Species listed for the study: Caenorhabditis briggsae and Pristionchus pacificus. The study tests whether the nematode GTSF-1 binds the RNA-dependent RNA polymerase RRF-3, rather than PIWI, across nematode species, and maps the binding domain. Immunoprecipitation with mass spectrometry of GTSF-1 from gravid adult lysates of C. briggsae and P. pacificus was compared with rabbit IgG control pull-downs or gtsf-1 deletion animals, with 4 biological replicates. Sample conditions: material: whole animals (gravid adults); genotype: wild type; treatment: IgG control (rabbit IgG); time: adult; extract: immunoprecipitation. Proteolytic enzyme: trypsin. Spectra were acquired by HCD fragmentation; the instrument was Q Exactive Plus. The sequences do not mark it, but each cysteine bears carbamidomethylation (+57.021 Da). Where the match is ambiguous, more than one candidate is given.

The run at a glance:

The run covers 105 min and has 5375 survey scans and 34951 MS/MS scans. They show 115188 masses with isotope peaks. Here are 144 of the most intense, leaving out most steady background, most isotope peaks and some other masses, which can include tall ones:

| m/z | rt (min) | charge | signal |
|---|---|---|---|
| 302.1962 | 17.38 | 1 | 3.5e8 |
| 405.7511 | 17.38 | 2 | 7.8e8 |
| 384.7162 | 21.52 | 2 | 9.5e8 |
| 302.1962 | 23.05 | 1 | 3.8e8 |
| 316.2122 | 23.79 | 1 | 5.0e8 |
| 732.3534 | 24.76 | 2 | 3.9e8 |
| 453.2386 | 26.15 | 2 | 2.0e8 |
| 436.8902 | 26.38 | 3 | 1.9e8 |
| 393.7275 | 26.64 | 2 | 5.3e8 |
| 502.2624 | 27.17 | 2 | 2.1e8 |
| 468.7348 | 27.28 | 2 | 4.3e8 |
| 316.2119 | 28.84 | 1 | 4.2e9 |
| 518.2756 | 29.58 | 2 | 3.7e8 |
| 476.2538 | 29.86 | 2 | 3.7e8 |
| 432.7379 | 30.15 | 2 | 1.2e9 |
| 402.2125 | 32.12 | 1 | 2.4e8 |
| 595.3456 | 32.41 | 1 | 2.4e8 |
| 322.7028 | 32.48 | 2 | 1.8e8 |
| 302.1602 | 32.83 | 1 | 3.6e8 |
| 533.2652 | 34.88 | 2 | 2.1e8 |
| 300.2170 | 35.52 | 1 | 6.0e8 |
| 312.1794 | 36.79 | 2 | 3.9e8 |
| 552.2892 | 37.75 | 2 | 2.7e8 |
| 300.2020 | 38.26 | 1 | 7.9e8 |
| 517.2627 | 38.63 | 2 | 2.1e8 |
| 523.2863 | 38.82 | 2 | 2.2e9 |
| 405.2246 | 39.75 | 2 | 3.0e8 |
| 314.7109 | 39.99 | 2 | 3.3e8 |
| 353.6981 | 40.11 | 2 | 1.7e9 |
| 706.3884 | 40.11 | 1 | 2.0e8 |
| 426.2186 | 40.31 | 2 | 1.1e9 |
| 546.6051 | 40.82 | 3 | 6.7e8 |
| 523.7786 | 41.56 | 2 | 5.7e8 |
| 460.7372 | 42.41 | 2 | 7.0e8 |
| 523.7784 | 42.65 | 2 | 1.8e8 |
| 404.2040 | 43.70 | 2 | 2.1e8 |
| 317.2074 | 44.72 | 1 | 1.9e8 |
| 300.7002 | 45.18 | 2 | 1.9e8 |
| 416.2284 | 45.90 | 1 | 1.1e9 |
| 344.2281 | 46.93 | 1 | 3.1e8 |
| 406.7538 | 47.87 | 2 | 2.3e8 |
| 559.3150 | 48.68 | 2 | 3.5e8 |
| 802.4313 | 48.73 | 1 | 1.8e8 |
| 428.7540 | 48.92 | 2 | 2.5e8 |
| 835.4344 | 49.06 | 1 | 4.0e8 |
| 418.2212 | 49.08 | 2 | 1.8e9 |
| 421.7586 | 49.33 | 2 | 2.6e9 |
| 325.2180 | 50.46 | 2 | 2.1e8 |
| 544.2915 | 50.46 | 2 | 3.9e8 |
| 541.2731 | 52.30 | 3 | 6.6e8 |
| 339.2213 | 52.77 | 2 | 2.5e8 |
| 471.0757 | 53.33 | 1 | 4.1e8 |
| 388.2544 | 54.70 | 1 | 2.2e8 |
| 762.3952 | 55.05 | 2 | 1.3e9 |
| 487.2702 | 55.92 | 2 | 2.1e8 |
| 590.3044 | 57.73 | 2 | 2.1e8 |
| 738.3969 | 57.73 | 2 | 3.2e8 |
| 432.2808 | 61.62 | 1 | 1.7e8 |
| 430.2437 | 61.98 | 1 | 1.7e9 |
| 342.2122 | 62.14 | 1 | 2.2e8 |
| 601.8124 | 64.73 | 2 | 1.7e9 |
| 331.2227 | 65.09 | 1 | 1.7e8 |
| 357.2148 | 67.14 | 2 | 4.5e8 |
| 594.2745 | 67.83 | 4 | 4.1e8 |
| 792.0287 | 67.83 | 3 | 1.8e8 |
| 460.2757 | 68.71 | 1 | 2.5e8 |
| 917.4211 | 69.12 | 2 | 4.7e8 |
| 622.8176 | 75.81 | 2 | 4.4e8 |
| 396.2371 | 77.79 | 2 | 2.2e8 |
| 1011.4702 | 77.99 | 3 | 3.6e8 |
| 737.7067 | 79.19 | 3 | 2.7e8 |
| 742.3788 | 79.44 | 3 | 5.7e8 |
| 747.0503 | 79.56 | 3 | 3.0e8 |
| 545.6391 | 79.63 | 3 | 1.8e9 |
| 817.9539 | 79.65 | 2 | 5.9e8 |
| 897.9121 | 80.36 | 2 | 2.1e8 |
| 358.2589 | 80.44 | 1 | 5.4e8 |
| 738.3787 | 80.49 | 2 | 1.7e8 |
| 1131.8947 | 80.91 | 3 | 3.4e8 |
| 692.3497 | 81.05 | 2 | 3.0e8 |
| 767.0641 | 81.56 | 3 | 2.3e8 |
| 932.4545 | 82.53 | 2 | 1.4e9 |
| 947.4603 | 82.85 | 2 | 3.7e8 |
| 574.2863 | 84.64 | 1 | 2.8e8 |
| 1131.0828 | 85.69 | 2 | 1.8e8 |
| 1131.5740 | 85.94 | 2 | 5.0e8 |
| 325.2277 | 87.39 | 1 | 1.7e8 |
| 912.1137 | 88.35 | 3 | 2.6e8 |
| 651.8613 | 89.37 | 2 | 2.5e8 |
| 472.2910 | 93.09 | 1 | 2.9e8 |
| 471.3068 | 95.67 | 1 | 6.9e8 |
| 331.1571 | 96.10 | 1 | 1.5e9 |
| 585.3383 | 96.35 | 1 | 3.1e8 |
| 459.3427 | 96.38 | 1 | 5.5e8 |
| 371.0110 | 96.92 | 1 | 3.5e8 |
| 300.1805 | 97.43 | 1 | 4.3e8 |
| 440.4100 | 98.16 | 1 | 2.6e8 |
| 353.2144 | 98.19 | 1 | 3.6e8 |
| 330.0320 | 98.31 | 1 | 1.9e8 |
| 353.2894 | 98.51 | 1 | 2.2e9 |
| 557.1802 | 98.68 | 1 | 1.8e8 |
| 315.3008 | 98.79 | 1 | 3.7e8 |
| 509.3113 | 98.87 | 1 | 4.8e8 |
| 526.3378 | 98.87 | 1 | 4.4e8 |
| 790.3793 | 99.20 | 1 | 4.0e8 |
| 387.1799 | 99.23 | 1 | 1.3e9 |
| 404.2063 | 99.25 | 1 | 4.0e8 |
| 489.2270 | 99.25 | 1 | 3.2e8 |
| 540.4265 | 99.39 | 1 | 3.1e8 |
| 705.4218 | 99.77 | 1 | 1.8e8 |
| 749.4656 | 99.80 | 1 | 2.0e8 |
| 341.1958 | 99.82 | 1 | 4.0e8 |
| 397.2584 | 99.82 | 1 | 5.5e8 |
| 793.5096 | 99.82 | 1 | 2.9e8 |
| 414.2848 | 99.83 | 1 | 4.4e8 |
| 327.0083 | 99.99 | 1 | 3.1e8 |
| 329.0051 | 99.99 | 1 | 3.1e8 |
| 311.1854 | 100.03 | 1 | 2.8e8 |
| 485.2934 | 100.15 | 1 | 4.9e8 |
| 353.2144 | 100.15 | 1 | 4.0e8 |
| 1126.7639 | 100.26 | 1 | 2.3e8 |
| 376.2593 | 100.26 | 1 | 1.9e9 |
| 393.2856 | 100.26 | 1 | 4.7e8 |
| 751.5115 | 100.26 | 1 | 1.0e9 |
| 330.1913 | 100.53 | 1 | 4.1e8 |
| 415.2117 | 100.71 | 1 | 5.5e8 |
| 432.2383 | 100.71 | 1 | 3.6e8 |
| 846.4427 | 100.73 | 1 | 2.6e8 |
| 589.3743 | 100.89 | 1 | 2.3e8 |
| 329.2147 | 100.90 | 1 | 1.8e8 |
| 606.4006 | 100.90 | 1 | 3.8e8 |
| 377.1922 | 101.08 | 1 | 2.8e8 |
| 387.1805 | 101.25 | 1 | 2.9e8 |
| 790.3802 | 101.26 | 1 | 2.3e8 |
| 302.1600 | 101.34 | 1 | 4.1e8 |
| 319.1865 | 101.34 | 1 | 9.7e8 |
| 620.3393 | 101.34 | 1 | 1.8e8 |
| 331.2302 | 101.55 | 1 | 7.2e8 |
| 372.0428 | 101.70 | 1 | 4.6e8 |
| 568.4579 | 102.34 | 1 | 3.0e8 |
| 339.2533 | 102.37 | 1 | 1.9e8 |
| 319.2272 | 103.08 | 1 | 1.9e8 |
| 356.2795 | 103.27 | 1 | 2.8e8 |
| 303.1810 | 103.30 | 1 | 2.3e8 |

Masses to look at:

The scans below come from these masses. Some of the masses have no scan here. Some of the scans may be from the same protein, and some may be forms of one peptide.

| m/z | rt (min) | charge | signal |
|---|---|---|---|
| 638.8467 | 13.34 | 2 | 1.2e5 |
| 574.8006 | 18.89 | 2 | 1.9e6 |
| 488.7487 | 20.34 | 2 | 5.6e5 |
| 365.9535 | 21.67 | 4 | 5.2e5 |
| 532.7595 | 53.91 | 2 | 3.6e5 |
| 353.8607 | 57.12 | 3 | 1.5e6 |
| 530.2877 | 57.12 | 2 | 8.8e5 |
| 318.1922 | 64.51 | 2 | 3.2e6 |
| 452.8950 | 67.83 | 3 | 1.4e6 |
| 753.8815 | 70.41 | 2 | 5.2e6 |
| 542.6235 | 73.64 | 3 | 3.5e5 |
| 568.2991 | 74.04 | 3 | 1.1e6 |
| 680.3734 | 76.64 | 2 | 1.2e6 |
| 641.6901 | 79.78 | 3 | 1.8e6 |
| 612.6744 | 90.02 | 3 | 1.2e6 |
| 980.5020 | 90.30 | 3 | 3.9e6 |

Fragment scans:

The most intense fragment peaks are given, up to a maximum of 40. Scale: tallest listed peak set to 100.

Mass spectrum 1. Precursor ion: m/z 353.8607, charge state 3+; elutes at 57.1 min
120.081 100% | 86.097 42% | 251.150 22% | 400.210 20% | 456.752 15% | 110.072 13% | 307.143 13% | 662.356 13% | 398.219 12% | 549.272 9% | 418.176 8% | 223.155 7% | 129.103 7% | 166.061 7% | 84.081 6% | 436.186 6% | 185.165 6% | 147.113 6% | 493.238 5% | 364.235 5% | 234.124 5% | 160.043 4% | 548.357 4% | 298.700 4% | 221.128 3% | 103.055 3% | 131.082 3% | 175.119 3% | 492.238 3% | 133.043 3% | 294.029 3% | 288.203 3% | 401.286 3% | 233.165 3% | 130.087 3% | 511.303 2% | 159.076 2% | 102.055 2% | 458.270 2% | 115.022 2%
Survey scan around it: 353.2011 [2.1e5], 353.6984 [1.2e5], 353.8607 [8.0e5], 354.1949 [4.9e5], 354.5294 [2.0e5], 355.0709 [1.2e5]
Ion assignments: 147.113 (y1 +K), 307.143 (y2 +C), 436.186 (y3 +E), 549.272 (y4 +I), 662.356 (y5 +I), 400.210 (y6++ +H), 456.752 (y7++ +L), 398.219 (b3 +FLH), 511.303 (b4 +I), 129.103 (y1-H2O), 130.087 (y1-NH3), 418.176 (y3-H2O), 233.165 (a2), 223.155 (internal LH-CO), 251.150 (internal LH), 364.235 (internal LHI), 84.081 (immonium K-NH3), 86.097 (immonium L/I), 102.055 (immonium E), 110.072 (immonium H), 120.081 (immonium F), 133.043 (immonium C(cam))
Suggested sequence: FLHIIECK
Confidence in the match: confident
Competing matches: none close

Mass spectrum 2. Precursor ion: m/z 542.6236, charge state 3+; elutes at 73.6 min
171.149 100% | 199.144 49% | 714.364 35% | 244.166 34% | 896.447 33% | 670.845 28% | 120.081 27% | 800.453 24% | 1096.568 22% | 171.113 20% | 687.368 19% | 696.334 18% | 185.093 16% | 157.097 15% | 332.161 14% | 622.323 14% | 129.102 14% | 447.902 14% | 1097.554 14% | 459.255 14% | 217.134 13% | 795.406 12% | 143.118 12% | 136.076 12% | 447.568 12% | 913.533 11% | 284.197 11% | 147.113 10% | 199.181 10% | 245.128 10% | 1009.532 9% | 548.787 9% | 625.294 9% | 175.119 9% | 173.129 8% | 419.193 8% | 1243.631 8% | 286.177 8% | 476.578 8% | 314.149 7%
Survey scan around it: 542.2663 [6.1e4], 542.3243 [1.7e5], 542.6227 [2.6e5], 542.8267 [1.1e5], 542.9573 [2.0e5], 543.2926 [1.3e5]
Ion assignments: 147.113 (y1 +K), 244.166 (y2 +P), 625.294 (y5 +HDE), 696.334 (y6 +A), 795.406 (y7 +V), 896.447 (y8 +T), 1009.532 (y9 +I), 1096.568 (y10 +S), 548.787 (y10++), 1243.631 (y11 +F), 622.323 (y11++), 670.845 (y12++ +P), 447.568 (y12+++), 714.364 (y13++ +S), 476.578 (y13+++), 199.144 (b2 +VV), 286.177 (b3 +S), 129.102 (y1-H2O), 171.149 (a2), 157.097 (internal SP-CO), 185.093 (internal SP), 217.134 (internal PF-CO), 245.128 (internal PF), 314.149 (internal SPF-H2O), 332.161 (internal SPF), 419.193 (internal SPFS), 120.081 (immonium F), 447.902 (y12+++ M+1)
Suggested sequence: VVSPFSITVAHDEPK
Confidence in the match: confident
Competing matches: none close
Probably mixed in: VAILDLPQSK/2 at m/z 542.32, with 171.113 (b2), 284.197 (b3), 459.255 (y4), 687.368 (y6), 800.453 (y7), 913.533 (y8)

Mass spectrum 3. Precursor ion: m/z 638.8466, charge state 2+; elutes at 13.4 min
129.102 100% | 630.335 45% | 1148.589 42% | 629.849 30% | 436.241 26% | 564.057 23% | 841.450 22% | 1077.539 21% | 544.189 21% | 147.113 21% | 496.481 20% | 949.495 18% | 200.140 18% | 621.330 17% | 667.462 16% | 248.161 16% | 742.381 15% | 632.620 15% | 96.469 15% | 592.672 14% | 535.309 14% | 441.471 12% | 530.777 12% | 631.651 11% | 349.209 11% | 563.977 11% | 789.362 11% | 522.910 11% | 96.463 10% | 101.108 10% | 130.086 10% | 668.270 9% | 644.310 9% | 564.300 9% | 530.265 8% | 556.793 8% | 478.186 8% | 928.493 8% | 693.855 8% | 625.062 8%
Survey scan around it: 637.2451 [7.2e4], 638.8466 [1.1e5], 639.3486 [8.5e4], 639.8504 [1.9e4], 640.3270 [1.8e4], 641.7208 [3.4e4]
Ion assignments: 147.113 (y1 +K), 248.161 (y2 +T), 349.209 (y3 +T), 436.241 (y4 +S), 535.309 (y5 +V), 949.495 (y9), 1148.589 (y11 +AQ), 200.140 (b2 +KA), 742.381 (b7), 841.450 (b8 +V), 928.493 (b9 +S), 129.102 (y1-H2O), 130.086 (y1-NH3), 556.793 (b11-H2O++), 101.108 (a1), 629.849 (precursor-H2O++), 630.335 (precursor-NH3++)
Suggested sequence: KAQSNNVVSTTK
Confidence in the match: confident
Competing matches: none close

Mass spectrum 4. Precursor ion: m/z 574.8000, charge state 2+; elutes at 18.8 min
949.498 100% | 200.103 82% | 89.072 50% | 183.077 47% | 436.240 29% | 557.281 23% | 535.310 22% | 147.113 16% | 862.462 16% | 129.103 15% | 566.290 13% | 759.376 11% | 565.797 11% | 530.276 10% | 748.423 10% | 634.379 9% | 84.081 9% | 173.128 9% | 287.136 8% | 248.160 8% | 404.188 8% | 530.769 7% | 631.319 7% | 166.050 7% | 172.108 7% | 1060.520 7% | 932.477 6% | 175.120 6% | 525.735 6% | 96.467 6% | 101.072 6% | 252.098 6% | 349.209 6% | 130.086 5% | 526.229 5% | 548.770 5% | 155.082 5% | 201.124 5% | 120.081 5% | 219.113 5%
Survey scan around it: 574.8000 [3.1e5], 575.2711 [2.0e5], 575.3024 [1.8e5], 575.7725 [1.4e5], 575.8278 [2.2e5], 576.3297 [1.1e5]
Relative to scan 3, this peptide measures about 128.09 Da lighter. The peaks in common include scan 3's y1, y2, y3, y4, y5 and y9.
Ion assignments: 147.113 (y1 +K), 248.160 (y2 +T), 349.209 (y3 +T), 436.240 (y4 +S), 535.310 (y5 +V), 634.379 (y6 +V), 748.423 (y7 +N), 862.462 (y8 +N), 949.498 (y9 +S), 200.103 (b2 +AQ), 287.136 (b3 +S), 129.103 (y1-H2O), 130.086 (y1-NH3), 932.477 (y9-NH3), 1060.520 (y10-NH3), 530.276 (y10-H2O++), 530.769 (y10-NH3++), 183.077 (b2-NH3), 172.108 (a2), 565.797 (precursor-H2O++), 566.290 (precursor-NH3++), 84.081 (immonium K-NH3), 101.072 (immonium Q)
Suggested sequence: AQSNNVVSTTK
Confidence in the match: confident
Competing matches: none close

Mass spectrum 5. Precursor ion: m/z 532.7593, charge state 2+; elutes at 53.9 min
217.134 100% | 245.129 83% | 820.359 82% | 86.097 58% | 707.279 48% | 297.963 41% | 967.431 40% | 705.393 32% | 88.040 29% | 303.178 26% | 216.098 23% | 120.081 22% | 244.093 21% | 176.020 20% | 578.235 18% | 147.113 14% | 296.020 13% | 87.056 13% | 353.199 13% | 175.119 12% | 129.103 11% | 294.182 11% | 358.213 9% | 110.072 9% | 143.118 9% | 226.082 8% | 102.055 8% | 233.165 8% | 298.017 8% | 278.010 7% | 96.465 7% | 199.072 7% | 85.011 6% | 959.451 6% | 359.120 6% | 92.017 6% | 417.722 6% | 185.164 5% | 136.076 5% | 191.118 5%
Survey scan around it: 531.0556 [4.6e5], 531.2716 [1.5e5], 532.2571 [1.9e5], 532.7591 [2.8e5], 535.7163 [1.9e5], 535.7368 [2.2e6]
Ion assignments: 147.113 (y1 +K), 294.182 (y2 +F), 705.393 (y6), 353.199 (y6++), 244.093 (b2 +NE), 359.120 (b3 +D), 129.103 (y1-H2O), 226.082 (b2-H2O), 87.056 (a1), 216.098 (a2), 86.097 (immonium L/I), 88.040 (immonium D), 102.055 (immonium E), 120.081 (immonium F)
Suggested sequence: NEDPNSIFK selected as M+1
Confidence in the match: confident
Competing matches: none close

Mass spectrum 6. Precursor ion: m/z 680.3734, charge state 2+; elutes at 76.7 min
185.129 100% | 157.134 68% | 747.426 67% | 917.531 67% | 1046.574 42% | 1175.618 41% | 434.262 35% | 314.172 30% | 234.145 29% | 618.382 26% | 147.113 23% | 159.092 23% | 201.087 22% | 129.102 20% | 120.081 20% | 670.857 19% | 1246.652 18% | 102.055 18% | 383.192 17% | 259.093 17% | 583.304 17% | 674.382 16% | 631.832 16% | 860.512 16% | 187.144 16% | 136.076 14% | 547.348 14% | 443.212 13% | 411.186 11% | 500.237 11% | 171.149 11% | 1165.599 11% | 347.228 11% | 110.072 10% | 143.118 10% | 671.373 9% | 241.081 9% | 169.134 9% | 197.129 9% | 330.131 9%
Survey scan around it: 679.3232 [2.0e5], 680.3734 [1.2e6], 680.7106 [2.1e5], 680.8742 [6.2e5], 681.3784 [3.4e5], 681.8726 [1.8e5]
Ion assignments: 147.113 (y1 +K), 234.145 (y2 +S), 347.228 (y3 +I), 434.262 (y4 +S), 547.348 (y5 +L), 618.382 (y6 +A), 747.426 (y7 +E), 860.512 (y8 +I), 917.531 (y9 +G), 1046.574 (y10 +E), 1175.618 (y11 +E), 1246.652 (y12 +A), 185.129 (b2 +LA), 314.172 (b3 +E), 443.212 (b4 +E), 500.237 (b5 +G), 129.102 (y1-H2O), 157.134 (a2), 671.373 (precursor-H2O++), 201.087 (internal AE), 241.081 (internal EE-H2O), 259.093 (internal EE), 330.131 (internal AEE), 102.055 (immonium E)
Suggested sequence: LAEEGIEALSISK
Confidence in the match: confident
Competing matches: none close

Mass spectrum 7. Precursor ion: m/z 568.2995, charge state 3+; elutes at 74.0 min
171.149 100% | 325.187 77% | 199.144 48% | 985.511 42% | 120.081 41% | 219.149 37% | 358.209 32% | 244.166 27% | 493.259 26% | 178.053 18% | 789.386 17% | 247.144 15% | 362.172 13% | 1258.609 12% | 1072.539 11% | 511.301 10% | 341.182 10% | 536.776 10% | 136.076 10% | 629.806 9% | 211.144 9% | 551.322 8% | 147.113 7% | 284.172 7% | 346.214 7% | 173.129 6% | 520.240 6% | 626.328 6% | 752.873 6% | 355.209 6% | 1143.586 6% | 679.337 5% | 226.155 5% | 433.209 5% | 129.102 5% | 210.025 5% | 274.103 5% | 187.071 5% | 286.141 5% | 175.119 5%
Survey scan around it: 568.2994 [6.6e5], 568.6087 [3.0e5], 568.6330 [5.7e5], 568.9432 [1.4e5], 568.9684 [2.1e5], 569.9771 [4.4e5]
Ion assignments: 147.113 (y1 +K), 284.172 (y2 +H), 355.209 (y3 +A), 511.301 (y5 +GV), 626.328 (y6 +D), 789.386 (y7 +Y), 985.511 (y9 +PV), 493.259 (y9++), 1072.539 (y10 +S), 536.776 (y10++), 1143.586 (y11 +A), 1258.609 (y12 +D), 629.806 (y12++), 679.337 (y13++ +V), 752.873 (y14++ +F), 199.144 (b2 +VV), 346.214 (b3 +F), 129.102 (y1-H2O), 171.149 (a2), 187.071 (internal DA), 219.149 (internal VF-CO), 247.144 (internal VF), 274.103 (internal DAS), 286.141 (internal VDA), 362.172 (internal FVD), 433.209 (internal FVDA), 120.081 (immonium F), 136.076 (immonium Y)
Suggested sequence: VVFVDASPVYDGVAHK
Confidence in the match: confident
Competing matches: none close

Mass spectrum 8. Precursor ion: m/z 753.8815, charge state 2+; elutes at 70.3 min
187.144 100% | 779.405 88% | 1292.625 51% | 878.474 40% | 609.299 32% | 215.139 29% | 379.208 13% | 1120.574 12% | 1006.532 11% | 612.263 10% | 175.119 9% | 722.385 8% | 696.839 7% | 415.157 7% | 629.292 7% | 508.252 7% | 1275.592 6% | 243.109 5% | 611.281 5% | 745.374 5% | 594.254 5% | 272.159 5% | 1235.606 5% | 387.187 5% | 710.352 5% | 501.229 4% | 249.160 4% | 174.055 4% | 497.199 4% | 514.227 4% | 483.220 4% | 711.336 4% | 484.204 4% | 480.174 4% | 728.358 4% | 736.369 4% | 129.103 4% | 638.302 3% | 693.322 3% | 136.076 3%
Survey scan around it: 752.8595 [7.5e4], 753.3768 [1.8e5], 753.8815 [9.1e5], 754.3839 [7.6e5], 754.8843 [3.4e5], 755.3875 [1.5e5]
Ion assignments: 175.119 (y1 +R), 379.208 (y3 +GF), 508.252 (y4 +E), 609.299 (y5 +T), 722.385 (y6 +I), 779.405 (y7 +G), 878.474 (y8 +V), 1006.532 (y9 +Q), 1120.574 (y10 +N), 1235.606 (y11 +D), 1292.625 (y12 +G), 215.139 (b2 +TI), 272.159 (b3 +G), 387.187 (b4 +D), 501.229 (b5 +N), 629.292 (b6 +Q), 728.358 (b7 +V), 1275.592 (y12-NH3), 638.302 (y12-NH3++), 483.220 (b5-H2O), 484.204 (b5-NH3), 611.281 (b6-H2O), 612.263 (b6-NH3), 710.352 (b7-H2O), 711.336 (b7-NH3), 187.144 (a2), 745.374 (precursor-NH3++), 243.109 (internal NQ), 415.157 (internal GDNQ)
Suggested sequence: TIGDNQVGITEGFR
Confidence in the match: confident
Competing matches: none close

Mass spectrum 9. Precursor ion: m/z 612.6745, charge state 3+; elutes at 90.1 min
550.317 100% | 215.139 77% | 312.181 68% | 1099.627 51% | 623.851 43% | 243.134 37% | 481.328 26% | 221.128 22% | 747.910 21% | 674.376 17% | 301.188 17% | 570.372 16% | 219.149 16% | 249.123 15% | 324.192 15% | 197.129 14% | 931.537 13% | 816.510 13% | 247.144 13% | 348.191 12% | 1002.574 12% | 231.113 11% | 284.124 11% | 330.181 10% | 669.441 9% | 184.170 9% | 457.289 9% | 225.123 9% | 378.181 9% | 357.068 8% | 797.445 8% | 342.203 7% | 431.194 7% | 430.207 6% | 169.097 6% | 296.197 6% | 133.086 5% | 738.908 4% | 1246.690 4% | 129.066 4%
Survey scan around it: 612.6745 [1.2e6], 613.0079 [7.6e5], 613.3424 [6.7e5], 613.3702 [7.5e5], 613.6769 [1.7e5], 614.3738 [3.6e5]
Ion assignments: 301.188 (y3 +PGK), 457.289 (y4 +R), 570.372 (y5 +L), 669.441 (y6 +V), 816.510 (y7 +F), 931.537 (y8 +D), 1002.574 (y9 +A), 1099.627 (y10 +P), 550.317 (y10++), 1246.690 (y11 +F), 623.851 (y11++), 674.376 (y12++ +T), 747.910 (y13++ +F), 797.445 (y14++ +V), 243.134 (b2 +EI), 342.203 (b3 +V), 738.908 (y13-H2O++), 225.123 (b2-H2O), 324.192 (b3-H2O), 215.139 (a2), 169.097 (internal PA), 219.149 (internal VF-CO), 221.128 (internal FT-CO), 231.113 (internal FT-H2O), 247.144 (internal VF), 249.123 (internal FT), 284.124 (internal PAD), 330.181 (internal VFT-H2O), 348.191 (internal VFT), 431.194 (internal FPAD)
Suggested sequence: EIVFTFPADFVLRPGK
Confidence in the match: confident
Competing matches: none close

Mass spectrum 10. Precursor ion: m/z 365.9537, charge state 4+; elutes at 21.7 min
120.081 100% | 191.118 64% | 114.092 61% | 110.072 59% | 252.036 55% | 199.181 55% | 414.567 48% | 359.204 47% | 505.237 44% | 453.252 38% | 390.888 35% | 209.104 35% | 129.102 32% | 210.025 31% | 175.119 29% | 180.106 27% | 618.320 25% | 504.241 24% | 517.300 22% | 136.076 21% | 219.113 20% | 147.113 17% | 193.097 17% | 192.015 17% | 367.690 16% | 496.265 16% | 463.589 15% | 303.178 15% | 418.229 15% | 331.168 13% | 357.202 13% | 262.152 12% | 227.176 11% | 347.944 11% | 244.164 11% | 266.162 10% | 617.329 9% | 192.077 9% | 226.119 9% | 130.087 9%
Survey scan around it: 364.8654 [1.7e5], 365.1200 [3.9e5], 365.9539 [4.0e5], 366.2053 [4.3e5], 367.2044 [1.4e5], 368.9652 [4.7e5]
Ion assignments: 175.119 (y1 +R), 262.152 (y2 +S), 359.204 (y3 +P), 180.106 (y3++), 496.265 (y4 +H), 453.252 (y8++), 517.300 (y9++ +K), 390.888 (y10+++ +H), 414.567 (y11+++ +A), 463.589 (y12+++ +F), 347.944 (y12++++), 219.113 (b2 +AF), 191.118 (a2), 209.104 (internal AH), 226.119 (internal PQ), 266.162 (internal HK), 110.072 (immonium H), 120.081 (immonium F)
Suggested sequence: AFAHKPQAIHPSR selected as M+1
Confidence in the match: confident
Competing matches: none close

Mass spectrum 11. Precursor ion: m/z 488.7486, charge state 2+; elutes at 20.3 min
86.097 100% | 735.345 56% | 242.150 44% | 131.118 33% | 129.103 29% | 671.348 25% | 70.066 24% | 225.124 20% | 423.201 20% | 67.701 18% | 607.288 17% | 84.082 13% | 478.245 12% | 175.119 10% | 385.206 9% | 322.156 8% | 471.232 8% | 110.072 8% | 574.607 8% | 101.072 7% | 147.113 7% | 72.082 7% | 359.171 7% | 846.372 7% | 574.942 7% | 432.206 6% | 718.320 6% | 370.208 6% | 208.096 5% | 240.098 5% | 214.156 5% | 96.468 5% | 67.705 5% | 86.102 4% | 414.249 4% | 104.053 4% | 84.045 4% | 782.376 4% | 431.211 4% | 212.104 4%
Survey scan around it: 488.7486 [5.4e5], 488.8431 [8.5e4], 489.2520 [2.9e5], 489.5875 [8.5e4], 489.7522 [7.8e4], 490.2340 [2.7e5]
Ion assignments: 175.119 (y1 +R), 322.156 (y2 +M(+15.99)), 478.245 (y4 +GV), 607.288 (y5 +E), 735.345 (y6 +Q), 432.206 (y7++ +Q), 242.150 (b2 +LQ), 370.208 (b3 +Q), 414.249 (y4-CH4SO), 671.348 (y6-CH4SO), 718.320 (y6-NH3), 359.171 (y6-H2O++), 846.372 (y7-NH3), 423.201 (y7-H2O++), 225.124 (b2-NH3), 214.156 (a2), 72.082 (immonium V), 84.045 (immonium E-H2O), 86.097 (immonium L/I), 101.072 (immonium Q), 104.053 (immonium M)
Suggested sequence: LQQEGVM(+15.99)R
Confidence in the match: confident
Competing matches: none close

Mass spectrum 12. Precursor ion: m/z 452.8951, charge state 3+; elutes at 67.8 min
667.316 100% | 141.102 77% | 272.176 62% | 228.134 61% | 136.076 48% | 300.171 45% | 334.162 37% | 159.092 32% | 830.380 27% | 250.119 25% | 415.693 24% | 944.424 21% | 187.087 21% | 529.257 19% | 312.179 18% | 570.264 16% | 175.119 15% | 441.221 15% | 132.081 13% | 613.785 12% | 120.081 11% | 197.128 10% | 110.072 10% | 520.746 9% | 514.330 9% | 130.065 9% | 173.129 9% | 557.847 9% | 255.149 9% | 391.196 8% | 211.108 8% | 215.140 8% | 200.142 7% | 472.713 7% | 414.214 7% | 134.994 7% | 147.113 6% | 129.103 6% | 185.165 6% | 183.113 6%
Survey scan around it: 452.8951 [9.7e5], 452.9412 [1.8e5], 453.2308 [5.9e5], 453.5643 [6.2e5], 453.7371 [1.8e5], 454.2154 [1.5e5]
Ion assignments: 175.119 (y1 +R), 312.179 (y2 +H), 441.221 (y3 +E), 570.264 (y4 +E), 667.316 (y5 +P), 334.162 (y5++), 830.380 (y6 +Y), 415.693 (y6++), 944.424 (y7 +N), 472.713 (y7++), 529.257 (y8++ +L), 300.171 (b2 +LW), 520.746 (y8-NH3++), 613.785 (y9-NH3++), 272.176 (a2), 200.142 (internal LN-CO), 228.134 (internal LN), 391.196 (internal LNY), 414.214 (internal WLN), 110.072 (immonium H), 136.076 (immonium Y), 159.092 (immonium W)
Suggested sequence: LWLNYPEEHR
Confidence in the match: confident
Competing matches: none close

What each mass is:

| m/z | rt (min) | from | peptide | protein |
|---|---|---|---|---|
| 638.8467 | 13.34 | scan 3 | KAQSNNVVSTTK | TLC domain-containing protein (A0A8R1Z766) |
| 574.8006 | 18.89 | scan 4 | AQSNNVVSTTK | TLC domain-containing protein (A0A8R1Z766) |
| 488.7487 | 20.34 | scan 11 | LQQEGVM(+15.99)R | Pyridoxal-dependent decarboxylase domain-containing protein 1 (A0A2A6BCN7) |
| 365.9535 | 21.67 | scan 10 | AFAHKPQAIHPSR selected as M+1 | Dgn-1 (A0A2A6CBE4) |
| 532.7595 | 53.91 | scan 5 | NEDPNSIFK selected as M+1 | Dgn-1 (A0A2A6CBE4) |
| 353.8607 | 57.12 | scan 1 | FLHIIECK | TLC domain-containing protein (A0A8R1Z766) |
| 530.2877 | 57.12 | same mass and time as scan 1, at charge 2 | FLHIIECK | TLC domain-containing protein (A0A8R1Z766) |
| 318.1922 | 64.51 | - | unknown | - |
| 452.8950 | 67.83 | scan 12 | LWLNYPEEHR | TLC domain-containing protein (A0A8R1Z766) |
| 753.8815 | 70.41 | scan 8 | TIGDNQVGITEGFR | TLC domain-containing protein (A0A8R1Z766) |
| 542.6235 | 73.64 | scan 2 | VVSPFSITVAHDEPK | Dgn-1 (A0A2A6CBE4) |
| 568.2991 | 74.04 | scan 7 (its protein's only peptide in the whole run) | VVFVDASPVYDGVAHK | Cisd-3.2 (A0A454XYR4) (rests on one peptide) |
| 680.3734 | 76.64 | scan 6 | LAEEGIEALSISK | Dgn-1 (A0A2A6CBE4) |
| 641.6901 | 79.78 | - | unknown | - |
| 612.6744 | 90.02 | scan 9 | EIVFTFPADFVLRPGK | Ifa-1 (A0A2A6D1W1) |
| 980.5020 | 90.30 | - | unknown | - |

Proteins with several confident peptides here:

- Scans 1, 3, 4, 8 and 12: 5 peptides of TLC domain-containing protein (WBGene00304377, A0A8R1Z766, Pristionchus pacificus). These scans cover residues 68-81, 166-175, 254-261 and 351-362 of its 373 residues.
- Scans 2, 5, 6 and 10: 4 peptides of Dgn-1 (WBGene00097234, A0A2A6CBE4, Pristionchus pacificus). These scans cover residues 183-195, 205-213, 337-351 and 440-452 of its 613 residues.